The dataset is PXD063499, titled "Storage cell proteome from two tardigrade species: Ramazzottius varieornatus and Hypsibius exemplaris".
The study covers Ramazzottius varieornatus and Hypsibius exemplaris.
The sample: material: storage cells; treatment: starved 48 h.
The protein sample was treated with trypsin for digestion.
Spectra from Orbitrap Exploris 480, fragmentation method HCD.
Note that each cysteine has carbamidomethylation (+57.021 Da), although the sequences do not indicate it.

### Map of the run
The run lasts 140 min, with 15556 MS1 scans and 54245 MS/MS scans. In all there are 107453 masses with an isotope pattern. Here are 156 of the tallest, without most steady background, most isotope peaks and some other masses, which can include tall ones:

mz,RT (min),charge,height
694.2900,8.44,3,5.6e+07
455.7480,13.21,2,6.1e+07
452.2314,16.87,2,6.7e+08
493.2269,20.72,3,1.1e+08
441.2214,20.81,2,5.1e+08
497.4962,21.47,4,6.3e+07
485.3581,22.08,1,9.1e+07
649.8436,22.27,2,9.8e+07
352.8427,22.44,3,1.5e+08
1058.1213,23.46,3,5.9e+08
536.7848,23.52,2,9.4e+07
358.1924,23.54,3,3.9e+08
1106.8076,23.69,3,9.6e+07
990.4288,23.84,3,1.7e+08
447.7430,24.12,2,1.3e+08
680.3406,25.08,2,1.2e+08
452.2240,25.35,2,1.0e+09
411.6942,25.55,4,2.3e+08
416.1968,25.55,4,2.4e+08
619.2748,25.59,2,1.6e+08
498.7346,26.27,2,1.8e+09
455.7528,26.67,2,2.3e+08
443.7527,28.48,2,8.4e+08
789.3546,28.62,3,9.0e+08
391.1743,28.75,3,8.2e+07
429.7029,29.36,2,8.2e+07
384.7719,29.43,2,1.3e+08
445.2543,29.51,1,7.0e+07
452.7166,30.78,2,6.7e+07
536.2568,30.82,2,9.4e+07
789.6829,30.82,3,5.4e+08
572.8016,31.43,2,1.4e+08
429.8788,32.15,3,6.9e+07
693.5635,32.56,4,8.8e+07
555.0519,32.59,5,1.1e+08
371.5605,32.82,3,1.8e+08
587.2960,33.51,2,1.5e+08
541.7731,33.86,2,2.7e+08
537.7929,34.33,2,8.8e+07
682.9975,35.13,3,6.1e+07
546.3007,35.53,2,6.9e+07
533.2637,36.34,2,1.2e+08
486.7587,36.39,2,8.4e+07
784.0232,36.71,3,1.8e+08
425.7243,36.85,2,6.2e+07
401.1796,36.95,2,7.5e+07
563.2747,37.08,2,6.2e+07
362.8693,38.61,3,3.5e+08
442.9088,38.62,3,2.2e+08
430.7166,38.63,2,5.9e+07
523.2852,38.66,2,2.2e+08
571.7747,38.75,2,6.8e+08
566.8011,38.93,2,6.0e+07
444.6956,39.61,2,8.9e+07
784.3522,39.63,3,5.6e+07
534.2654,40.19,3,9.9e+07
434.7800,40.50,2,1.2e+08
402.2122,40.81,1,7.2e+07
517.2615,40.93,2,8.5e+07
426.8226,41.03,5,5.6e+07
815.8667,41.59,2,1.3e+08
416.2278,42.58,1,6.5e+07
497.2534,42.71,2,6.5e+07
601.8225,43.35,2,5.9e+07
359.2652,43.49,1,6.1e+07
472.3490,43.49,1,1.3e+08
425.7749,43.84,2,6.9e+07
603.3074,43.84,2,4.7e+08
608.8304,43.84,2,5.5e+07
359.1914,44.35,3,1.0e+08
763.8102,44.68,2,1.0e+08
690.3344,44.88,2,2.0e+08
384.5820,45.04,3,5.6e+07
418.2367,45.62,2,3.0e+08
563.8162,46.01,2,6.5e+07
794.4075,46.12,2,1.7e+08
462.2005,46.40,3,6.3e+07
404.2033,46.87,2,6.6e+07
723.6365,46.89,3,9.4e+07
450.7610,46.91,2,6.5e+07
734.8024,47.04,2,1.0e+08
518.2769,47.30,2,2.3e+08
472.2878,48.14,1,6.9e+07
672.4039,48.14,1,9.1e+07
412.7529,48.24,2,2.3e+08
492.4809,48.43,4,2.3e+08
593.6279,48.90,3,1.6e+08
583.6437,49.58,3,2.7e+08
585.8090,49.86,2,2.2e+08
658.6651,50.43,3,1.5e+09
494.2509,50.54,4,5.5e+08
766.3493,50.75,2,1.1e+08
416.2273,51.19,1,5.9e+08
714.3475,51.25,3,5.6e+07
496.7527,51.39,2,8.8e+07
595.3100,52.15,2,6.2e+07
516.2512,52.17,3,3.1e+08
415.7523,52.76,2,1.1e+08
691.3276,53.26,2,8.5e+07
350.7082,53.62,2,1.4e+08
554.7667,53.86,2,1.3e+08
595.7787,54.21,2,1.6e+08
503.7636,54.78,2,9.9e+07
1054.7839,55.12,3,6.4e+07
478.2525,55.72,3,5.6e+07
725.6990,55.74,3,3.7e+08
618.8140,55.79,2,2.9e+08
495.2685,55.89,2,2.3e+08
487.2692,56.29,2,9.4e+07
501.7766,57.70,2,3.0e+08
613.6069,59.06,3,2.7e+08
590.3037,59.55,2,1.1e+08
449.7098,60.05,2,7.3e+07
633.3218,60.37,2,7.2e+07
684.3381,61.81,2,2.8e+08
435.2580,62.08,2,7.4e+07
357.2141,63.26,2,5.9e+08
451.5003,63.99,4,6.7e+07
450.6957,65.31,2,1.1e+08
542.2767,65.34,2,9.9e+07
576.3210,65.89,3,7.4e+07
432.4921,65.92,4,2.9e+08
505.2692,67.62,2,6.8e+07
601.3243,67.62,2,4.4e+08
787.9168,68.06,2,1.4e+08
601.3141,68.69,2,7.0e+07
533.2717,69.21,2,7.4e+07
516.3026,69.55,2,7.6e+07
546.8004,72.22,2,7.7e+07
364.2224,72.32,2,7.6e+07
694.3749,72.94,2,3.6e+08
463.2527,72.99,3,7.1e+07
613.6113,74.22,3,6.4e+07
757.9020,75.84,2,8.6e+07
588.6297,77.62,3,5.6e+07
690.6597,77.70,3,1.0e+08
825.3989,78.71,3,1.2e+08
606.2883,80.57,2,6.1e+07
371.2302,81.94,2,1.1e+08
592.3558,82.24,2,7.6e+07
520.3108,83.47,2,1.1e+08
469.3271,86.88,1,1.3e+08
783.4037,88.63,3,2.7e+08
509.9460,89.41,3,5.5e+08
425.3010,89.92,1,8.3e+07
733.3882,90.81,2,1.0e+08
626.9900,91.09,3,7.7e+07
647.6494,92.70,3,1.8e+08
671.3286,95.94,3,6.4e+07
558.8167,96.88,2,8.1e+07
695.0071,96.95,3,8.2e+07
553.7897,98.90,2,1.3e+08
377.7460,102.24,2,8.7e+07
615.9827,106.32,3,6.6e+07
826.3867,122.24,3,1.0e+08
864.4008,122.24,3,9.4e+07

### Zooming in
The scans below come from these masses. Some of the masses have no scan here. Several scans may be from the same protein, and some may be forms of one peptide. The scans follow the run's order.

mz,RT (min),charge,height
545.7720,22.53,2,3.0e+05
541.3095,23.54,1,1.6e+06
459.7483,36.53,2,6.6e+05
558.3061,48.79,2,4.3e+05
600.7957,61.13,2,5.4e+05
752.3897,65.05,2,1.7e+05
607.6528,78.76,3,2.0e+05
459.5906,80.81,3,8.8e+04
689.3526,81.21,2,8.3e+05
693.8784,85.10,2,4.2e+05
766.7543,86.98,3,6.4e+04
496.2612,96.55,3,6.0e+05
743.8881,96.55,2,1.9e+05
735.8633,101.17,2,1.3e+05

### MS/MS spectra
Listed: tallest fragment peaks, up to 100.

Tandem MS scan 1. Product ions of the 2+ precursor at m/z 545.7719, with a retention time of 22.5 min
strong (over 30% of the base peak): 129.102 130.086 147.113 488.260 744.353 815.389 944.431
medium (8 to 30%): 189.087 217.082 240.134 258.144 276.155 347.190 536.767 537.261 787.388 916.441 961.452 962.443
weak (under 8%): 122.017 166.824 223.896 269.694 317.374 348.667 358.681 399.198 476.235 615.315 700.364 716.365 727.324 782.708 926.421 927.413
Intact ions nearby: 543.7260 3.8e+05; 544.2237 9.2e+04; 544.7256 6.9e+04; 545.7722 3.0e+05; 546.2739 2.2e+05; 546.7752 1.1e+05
Peak labels: 147.113 = y1, 276.155 = y2, 347.190 = y3, 476.235 = y4, 488.260 = y8++, 217.082 = b2, 615.315 = b5, 744.353 = b6, 815.389 = b7, 944.431 = b8, 129.102 = y1-H2O, 130.086 = y1-NH3, 258.144 = y2-H2O, 727.324 = b6-NH3, 399.198 = b7-H2O++, 926.421 = b8-H2O, 927.413 = b8-NH3, 189.087 = a2, 916.441 = a8, 536.767 = precursor-H2O++, 537.261 = precursor-NH3++
Proposed peptides:
1. DTLREEAEK (90%)
From: Formimidoyltransferase-cyclodeaminase (RvY_10515-1, A0A1D1VKS3)

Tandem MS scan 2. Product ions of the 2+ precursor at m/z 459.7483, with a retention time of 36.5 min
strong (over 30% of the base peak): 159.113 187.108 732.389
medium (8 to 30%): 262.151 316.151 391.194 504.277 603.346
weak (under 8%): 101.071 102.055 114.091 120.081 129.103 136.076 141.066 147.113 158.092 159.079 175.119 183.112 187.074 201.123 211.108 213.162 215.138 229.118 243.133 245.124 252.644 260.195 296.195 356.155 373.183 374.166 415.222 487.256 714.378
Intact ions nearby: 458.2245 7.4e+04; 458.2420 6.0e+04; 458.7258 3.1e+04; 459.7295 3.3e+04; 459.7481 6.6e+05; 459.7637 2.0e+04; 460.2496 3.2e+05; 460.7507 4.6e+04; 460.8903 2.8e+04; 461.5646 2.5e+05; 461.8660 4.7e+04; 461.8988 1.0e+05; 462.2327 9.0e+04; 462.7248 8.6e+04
Peak labels: 175.119 = y1, 262.151 = y2, 391.194 = y3, 504.277 = y4, 252.644 = y4++, 603.346 = y5, 732.389 = y6, 187.108 = b2, 316.151 = b3, 415.222 = b4, 158.092 = y1-NH3, 245.124 = y2-NH3, 373.183 = y3-H2O, 374.166 = y3-NH3, 487.256 = y4-NH3, 714.378 = y6-H2O, 159.113 = a2, 201.123 = internal VE-CO, 211.108 = internal VE-H2O, 213.162 = internal VI, 215.138 = internal IE-CO, 229.118 = internal VE, 243.133 = internal IE, 102.055 = E immonium
Proposed peptides:
1. SVEVIESR (99%)
From: Formimidoyltransferase-cyclodeaminase (RvY_10515-1, A0A1D1VKS3)

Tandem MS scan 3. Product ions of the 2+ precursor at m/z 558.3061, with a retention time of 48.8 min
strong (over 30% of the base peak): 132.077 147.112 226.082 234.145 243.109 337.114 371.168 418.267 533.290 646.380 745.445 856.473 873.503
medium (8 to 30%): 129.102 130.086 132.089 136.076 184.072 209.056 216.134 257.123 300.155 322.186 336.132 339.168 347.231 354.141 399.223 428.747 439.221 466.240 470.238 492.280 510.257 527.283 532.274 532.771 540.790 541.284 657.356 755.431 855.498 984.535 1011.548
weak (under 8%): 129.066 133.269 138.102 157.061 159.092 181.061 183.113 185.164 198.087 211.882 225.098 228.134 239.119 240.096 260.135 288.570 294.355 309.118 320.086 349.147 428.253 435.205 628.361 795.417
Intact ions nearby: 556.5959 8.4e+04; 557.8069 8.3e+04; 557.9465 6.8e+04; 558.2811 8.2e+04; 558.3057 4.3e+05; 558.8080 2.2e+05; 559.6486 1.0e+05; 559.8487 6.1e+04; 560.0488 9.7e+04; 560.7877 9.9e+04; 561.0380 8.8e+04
Peak labels: 147.112 = y1, 234.145 = y2, 347.231 = y3, 418.267 = y4, 533.290 = y5, 646.380 = y6, 745.445 = y7, 873.503 = y8, 243.109 = b2, 371.168 = b3, 470.238 = b4, 129.102 = y1-H2O, 130.086 = y1-NH3, 216.134 = y2-H2O, 628.361 = y6-H2O, 855.498 = y8-H2O, 856.473 = y8-NH3, 428.253 = y8-H2O++, 428.747 = y8-NH3++, 984.535 = y9-NH3, 492.280 = y9-H2O++, 225.098 = b2-H2O, 226.082 = b2-NH3, 354.141 = b3-NH3, 228.134 = internal QV, 257.123 = internal QQ, 300.155 = internal IDA, 399.223 = internal VIDA
Proposed peptides:
1. NQQVIDAISK (99%)
From: Formimidoyltransferase-cyclodeaminase (RvY_10515-1, A0A1D1VKS3)

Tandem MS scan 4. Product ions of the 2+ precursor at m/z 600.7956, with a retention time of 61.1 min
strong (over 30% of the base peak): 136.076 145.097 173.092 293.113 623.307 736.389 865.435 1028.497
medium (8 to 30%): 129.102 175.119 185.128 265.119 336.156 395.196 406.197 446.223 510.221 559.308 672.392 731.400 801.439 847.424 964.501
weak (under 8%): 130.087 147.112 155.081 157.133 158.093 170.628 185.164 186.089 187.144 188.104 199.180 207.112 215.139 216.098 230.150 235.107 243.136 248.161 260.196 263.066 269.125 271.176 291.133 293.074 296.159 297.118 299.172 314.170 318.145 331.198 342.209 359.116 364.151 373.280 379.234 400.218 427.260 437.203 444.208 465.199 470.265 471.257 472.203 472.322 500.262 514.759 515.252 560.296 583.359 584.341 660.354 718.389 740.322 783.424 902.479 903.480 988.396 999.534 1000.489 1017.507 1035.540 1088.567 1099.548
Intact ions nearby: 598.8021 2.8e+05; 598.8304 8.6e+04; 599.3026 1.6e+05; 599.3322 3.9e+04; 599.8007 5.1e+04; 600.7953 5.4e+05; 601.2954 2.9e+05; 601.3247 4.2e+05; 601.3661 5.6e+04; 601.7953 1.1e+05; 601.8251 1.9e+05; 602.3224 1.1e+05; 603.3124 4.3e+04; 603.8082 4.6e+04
Peak labels: 147.112 = y1, 248.161 = y2, 395.196 = y3, 510.221 = y4, 623.307 = y5, 736.389 = y6, 865.435 = y7, 1028.497 = y8, 514.759 = y8++, 1099.548 = y9, 173.092 = b2, 336.156 = b3, 465.199 = b4, 129.102 = y1-H2O, 130.087 = y1-NH3, 230.150 = y2-H2O, 331.198 = y3-CH4SO, 446.223 = y4-CH4SO, 559.308 = y5-CH4SO, 672.392 = y6-CH4SO, 718.389 = y6-H2O, 801.439 = y7-CH4SO, 847.424 = y7-H2O, 964.501 = y8-CH4SO, 1035.540 = y9-CH4SO, 155.081 = b2-H2O, 318.145 = b3-H2O, 145.097 = a2, 437.203 = a4, 207.112 = internal AY-CO, 215.139 = internal EL-CO, 235.107 = internal AY, 243.136 = internal EL, 265.119 = internal YE-CO, 293.113 = internal YE, 364.151 = internal AYE, 406.197 = internal YEL, 136.076 = Y immonium
Proposed peptides:
1. TAYELIDM[Oxidation]TK (99%)
From: Formimidoyltransferase-cyclodeaminase (RvY_10515-1, A0A1D1VKS3)
Probably co-isolated: LANTAAGDDIKI (2+), giving 185.128 = b2, 260.196 = y2, 299.172 = b3, 373.280 = y3, 400.218 = b4, 471.257 = b5, 660.354 = y6, 903.480 = y9

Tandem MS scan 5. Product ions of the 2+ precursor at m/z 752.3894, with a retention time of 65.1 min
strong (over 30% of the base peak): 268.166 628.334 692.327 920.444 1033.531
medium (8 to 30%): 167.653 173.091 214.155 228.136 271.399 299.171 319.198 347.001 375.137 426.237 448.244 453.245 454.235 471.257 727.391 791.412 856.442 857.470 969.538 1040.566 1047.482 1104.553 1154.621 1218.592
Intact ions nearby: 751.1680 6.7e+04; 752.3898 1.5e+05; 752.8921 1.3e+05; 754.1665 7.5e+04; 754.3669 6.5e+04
Peak labels: 319.198 = y3, 448.244 = y4, 692.327 = y6, 791.412 = y7, 920.444 = y8, 1033.531 = y9, 1104.553 = y10, 1218.592 = y11, 173.091 = b2, 471.257 = b5, 628.334 = y6-CH4SO, 856.442 = y8-CH4SO, 1040.566 = y10-CH4SO, 268.166 = b3-H2O, 453.245 = b5-H2O, 454.235 = b5-NH3, 228.136 = internal LN, 299.171 = internal LNA
Proposed peptides:
1. ATLNAIEVPM[Oxidation]ETAK (99%)
From: Formimidoyltransferase-cyclodeaminase (RvY_10515-1, A0A1D1VKS3)

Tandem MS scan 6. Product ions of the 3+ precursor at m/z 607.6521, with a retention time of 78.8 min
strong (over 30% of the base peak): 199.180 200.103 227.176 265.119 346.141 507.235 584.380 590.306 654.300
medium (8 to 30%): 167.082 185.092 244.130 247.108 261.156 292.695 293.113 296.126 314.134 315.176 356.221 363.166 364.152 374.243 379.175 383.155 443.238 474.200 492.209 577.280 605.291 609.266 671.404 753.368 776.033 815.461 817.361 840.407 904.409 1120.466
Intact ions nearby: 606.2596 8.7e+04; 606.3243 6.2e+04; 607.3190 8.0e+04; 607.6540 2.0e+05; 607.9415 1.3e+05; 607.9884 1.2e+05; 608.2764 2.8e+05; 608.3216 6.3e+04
Peak labels: 261.156 = y2, 374.243 = y3, 584.380 = y5, 292.695 = y5++, 671.404 = y6, 815.461 = y8, 227.176 = b2, 356.221 = b3, 244.130 = y2-NH3, 443.238 = y9-NH3++, 199.180 = a2, 346.141 = internal EYA-H2O, 364.152 = internal EYA
Proposed peptides:
1. IIEYAVDNSGSSPLLNK as its M+1 isotope (85%)
From: Formimidoyltransferase-cyclodeaminase (RvY_10515-1, A0A1D1VKS3)

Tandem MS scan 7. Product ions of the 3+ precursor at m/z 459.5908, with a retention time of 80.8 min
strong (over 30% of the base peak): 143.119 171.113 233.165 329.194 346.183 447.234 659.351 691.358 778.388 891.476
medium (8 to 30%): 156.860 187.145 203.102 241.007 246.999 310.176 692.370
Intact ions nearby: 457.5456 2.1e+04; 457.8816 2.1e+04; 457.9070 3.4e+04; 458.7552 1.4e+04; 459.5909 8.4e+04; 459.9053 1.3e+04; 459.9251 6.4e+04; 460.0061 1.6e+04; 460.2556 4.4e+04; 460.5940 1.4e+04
Peak labels: 310.176 = y2, 447.234 = y3, 691.358 = y5, 346.183 = y5++, 778.388 = y6, 891.476 = y7, 171.113 = b2, 143.119 = a2, 203.102 = internal TT
Proposed peptides:
1. LGLTTLSPFHYK (99%)
From: Formimidoyltransferase-cyclodeaminase (RvY_10515-1, A0A1D1VKS3)

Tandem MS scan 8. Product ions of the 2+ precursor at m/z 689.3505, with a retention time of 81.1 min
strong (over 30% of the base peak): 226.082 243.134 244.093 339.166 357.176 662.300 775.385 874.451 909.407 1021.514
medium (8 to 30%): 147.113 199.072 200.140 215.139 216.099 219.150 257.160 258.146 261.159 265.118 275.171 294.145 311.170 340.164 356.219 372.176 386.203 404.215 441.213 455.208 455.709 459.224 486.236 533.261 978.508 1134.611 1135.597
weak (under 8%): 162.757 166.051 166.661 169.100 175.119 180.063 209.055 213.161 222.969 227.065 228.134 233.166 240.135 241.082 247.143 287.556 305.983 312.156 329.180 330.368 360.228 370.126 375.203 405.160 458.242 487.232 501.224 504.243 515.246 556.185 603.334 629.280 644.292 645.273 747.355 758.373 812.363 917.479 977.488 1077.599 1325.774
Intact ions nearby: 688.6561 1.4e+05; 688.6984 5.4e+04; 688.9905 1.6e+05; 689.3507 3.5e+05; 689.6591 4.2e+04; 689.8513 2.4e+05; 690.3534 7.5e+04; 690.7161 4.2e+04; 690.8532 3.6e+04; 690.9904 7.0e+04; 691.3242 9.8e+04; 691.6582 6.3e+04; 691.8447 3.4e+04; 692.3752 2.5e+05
Peak labels: 147.113 = y1, 275.171 = y2, 404.215 = y3, 533.261 = y4, 662.300 = y5, 775.385 = y6, 874.451 = y7, 1021.514 = y8, 1134.611 = y9, 244.093 = b2, 357.176 = b3, 504.243 = b4, 257.160 = y2-H2O, 258.146 = y2-NH3, 386.203 = y3-H2O, 515.246 = y4-H2O, 644.292 = y5-H2O, 645.273 = y5-NH3, 226.082 = b2-H2O, 227.065 = b2-NH3, 339.166 = b3-H2O, 486.236 = b4-H2O, 216.099 = a2, 329.180 = a3, 200.140 = internal NL-CO, 213.161 = internal VL, 215.139 = internal LE-CO, 219.150 = internal FV-CO, 228.134 = internal NL, 233.166 = internal LF-CO, 243.134 = internal LE, 247.143 = internal FV, 261.159 = internal LF, 360.228 = internal LFV, 372.176 = internal LEE, 375.203 = internal NLF
Proposed peptides:
1. ENLFVLEEEQK (99%)
From: Formimidoyltransferase-cyclodeaminase (RvY_10515-1, A0A1D1VKS3)

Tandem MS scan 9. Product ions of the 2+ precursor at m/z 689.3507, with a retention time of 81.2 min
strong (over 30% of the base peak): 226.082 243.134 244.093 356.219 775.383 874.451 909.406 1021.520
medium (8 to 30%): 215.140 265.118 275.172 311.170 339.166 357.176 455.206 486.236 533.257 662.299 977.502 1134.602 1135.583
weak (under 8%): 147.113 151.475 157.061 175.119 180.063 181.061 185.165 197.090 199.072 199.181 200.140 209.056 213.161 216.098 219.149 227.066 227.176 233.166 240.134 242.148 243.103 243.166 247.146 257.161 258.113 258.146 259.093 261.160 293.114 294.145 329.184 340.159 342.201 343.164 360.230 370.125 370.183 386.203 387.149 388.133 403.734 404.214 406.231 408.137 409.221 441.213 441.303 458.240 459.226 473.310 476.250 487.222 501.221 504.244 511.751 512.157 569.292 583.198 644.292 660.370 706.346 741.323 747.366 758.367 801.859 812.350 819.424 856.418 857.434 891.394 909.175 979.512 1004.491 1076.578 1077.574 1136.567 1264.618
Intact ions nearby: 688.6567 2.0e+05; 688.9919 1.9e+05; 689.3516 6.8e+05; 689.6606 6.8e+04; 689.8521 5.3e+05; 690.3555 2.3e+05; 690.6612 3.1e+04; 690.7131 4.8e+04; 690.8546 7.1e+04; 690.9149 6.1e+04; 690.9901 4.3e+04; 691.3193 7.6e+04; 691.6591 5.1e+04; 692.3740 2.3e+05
Same precursor as scan 8 and at about the same time. Recurring here: scan 8's y2, y3, y4, y5, y6, y7, y8 and y9.
Peak labels: 147.113 = y1, 275.172 = y2, 404.214 = y3, 533.257 = y4, 662.299 = y5, 775.383 = y6, 874.451 = y7, 1021.520 = y8, 1134.602 = y9, 244.093 = b2, 357.176 = b3, 504.244 = b4, 257.161 = y2-H2O, 258.146 = y2-NH3, 386.203 = y3-H2O, 644.292 = y5-H2O, 1004.491 = y8-NH3, 226.082 = b2-H2O, 227.066 = b2-NH3, 339.166 = b3-H2O, 486.236 = b4-H2O, 487.222 = b4-NH3, 216.098 = a2, 329.184 = a3, 476.250 = a4, 185.165 = internal VL-CO, 213.161 = internal VL, 215.140 = internal LE-CO, 219.149 = internal FV-CO, 233.166 = internal LF-CO, 243.134 = internal LE, 247.146 = internal FV, 259.093 = internal EE, 261.160 = internal LF, 342.201 = internal VLE, 360.230 = internal LFV, 370.125 = internal EEE-H2O, 387.149 = internal EEQ, 388.133 = internal EEE, 473.310 = internal LFVL, 501.221 = internal LEEE
Proposed peptides:
1. ENLFVLEEEQK (99%)
From: Formimidoyltransferase-cyclodeaminase (RvY_10515-1, A0A1D1VKS3)

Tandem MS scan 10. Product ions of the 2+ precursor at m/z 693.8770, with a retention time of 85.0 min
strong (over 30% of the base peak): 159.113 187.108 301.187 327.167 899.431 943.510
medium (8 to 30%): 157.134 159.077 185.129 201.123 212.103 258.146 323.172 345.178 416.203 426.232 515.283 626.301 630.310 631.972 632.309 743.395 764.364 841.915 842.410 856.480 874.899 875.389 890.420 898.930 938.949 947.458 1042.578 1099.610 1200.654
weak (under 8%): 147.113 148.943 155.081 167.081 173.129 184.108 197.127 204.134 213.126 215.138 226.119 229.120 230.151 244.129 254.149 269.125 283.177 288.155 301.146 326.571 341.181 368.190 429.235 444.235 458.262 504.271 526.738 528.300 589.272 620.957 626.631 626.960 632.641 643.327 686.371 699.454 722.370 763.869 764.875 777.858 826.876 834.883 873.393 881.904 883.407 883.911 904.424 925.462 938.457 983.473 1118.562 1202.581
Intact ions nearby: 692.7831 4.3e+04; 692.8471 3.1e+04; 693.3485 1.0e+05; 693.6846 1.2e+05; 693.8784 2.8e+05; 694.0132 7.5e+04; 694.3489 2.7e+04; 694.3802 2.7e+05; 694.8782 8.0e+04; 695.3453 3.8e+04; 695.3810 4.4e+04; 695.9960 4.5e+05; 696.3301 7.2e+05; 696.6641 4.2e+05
Peak labels: 147.113 = y1, 204.134 = y2, 301.187 = y3, 515.283 = y5, 630.310 = y6, 743.395 = y7, 856.480 = y8, 943.510 = y9, 1042.578 = y10, 1099.610 = y11, 1200.654 = y12, 187.108 = b2, 288.155 = b3, 345.178 = b4, 283.177 = y3-H2O, 327.167 = b4-H2O, 426.232 = b5-H2O, 159.113 = a2, 155.081 = internal PG, 159.077 = internal TG, 173.129 = internal VT-CO, 201.123 = internal VT, 226.119 = internal GVS-H2O, 229.120 = internal LD, 244.129 = internal GVS, 258.146 = internal VTG, 429.235 = internal SLLD
Proposed peptides:
1. SVTGVSLLDVDPGK (99%)
From: Formimidoyltransferase-cyclodeaminase (RvY_10515-1, A0A1D1VKS3)

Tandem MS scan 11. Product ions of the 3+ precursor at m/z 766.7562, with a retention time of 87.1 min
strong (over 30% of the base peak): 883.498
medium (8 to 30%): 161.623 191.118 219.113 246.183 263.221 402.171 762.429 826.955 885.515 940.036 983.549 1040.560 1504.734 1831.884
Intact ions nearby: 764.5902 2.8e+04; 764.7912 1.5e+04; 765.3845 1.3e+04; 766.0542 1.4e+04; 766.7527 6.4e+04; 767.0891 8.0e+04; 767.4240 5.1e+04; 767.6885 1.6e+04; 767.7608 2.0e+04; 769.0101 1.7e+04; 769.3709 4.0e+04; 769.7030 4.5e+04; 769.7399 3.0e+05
Peak labels: 246.183 = y2, 885.515 = y9, 762.429 = y15++, 826.955 = y16++, 883.498 = y17++, 940.036 = y18++, 983.549 = y19++, 1040.560 = y20++, 219.113 = b2, 402.171 = b4-H2O, 191.118 = a2
Proposed peptides:
1. AFNSIIEANRLPSGTPELAAVK (90%)
From: Formimidoyltransferase-cyclodeaminase (RvY_10515-1, A0A1D1VKS3)

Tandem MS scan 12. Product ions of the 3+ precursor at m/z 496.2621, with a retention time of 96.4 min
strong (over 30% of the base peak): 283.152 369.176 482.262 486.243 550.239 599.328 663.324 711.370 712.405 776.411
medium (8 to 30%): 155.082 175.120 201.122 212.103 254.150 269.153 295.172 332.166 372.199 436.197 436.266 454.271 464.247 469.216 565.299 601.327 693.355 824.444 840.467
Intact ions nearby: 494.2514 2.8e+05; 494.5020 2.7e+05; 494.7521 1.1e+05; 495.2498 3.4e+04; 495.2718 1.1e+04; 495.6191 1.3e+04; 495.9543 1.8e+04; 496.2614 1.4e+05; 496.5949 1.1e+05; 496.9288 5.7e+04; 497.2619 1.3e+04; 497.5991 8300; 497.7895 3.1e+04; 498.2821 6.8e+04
Peak labels: 175.120 = y1, 436.197 = y3, 550.239 = y4, 663.324 = y5, 332.166 = y5++, 776.411 = y6, 155.082 = b2, 254.150 = b3, 369.176 = b4, 482.262 = b5, 711.370 = b7, 824.444 = b8, 372.199 = y3-CH4SO, 486.243 = y4-CH4SO, 599.328 = y5-CH4SO, 840.467 = y7-CH4SO, 464.247 = b5-H2O, 565.299 = b6-H2O, 693.355 = b7-H2O
Proposed peptides:
1. PGVDLTQLLNNM[Oxidation]R (99%)

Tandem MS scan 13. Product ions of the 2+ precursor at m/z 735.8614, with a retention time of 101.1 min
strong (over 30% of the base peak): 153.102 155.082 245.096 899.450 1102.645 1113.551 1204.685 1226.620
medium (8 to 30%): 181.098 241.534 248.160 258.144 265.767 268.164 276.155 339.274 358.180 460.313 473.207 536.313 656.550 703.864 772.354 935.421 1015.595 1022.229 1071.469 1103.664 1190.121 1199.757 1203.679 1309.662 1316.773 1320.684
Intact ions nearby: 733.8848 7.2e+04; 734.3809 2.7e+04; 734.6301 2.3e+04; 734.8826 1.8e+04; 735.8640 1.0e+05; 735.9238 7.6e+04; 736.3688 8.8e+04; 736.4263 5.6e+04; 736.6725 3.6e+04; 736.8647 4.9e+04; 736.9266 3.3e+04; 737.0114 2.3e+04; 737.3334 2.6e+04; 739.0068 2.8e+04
Peak labels: 276.155 = y2, 536.313 = y4, 899.450 = y7, 1113.551 = y9, 1226.620 = y10, 245.096 = b2, 358.180 = b3, 473.207 = b4, 772.354 = b7, 935.421 = b8, 258.144 = y2-H2O, 1309.662 = y11-CH4SO, 181.098 = b2-CH4SO, 703.864 = precursor-CH4SO++
Proposed peptides:
1. PM[Oxidation]IDVAEYFIEK (95%)
From: Formimidoyltransferase-cyclodeaminase (RvY_10515-1, A0A1D1VKS3)

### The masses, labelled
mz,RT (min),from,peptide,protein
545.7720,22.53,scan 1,DTLREEAEK,Formimidoyltransferase-cyclodeaminase (A0A1D1VKS3)
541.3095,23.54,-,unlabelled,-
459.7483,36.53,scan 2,SVEVIESR,Formimidoyltransferase-cyclodeaminase (A0A1D1VKS3)
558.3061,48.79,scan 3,NQQVIDAISK,Formimidoyltransferase-cyclodeaminase (A0A1D1VKS3)
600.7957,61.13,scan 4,TAYELIDM[Oxidation]TK,Formimidoyltransferase-cyclodeaminase (A0A1D1VKS3)
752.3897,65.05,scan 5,ATLNAIEVPM[Oxidation]ETAK,Formimidoyltransferase-cyclodeaminase (A0A1D1VKS3)
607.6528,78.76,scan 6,IIEYAVDNSGSSPLLNK as its M+1 isotope,Formimidoyltransferase-cyclodeaminase (A0A1D1VKS3)
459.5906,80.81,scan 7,LGLTTLSPFHYK,Formimidoyltransferase-cyclodeaminase (A0A1D1VKS3)
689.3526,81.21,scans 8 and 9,ENLFVLEEEQK,Formimidoyltransferase-cyclodeaminase (A0A1D1VKS3)
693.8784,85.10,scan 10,SVTGVSLLDVDPGK,Formimidoyltransferase-cyclodeaminase (A0A1D1VKS3)
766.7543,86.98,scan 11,AFNSIIEANRLPSGTPELAAVK,Formimidoyltransferase-cyclodeaminase (A0A1D1VKS3)
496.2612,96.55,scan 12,PGVDLTQLLNNM[Oxidation]R,-
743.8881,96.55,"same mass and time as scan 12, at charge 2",PGVDLTQLLNNM[Oxidation]R,-
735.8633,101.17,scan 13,PM[Oxidation]IDVAEYFIEK,Formimidoyltransferase-cyclodeaminase (A0A1D1VKS3)

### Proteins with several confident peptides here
- Scans 1, 2, 3, 4, 5, 6, 7, 8, 9, 10, 11 and 13: 11 peptides of Formimidoyltransferase-cyclodeaminase (RvY_10515-1, A0A1D1VKS3). These scans cover residues 16-25, 29-42, 68-77, 277-299, 307-318, 321-337, 414-435, 442-455, 511-519 and 531-538 of its 544 residues.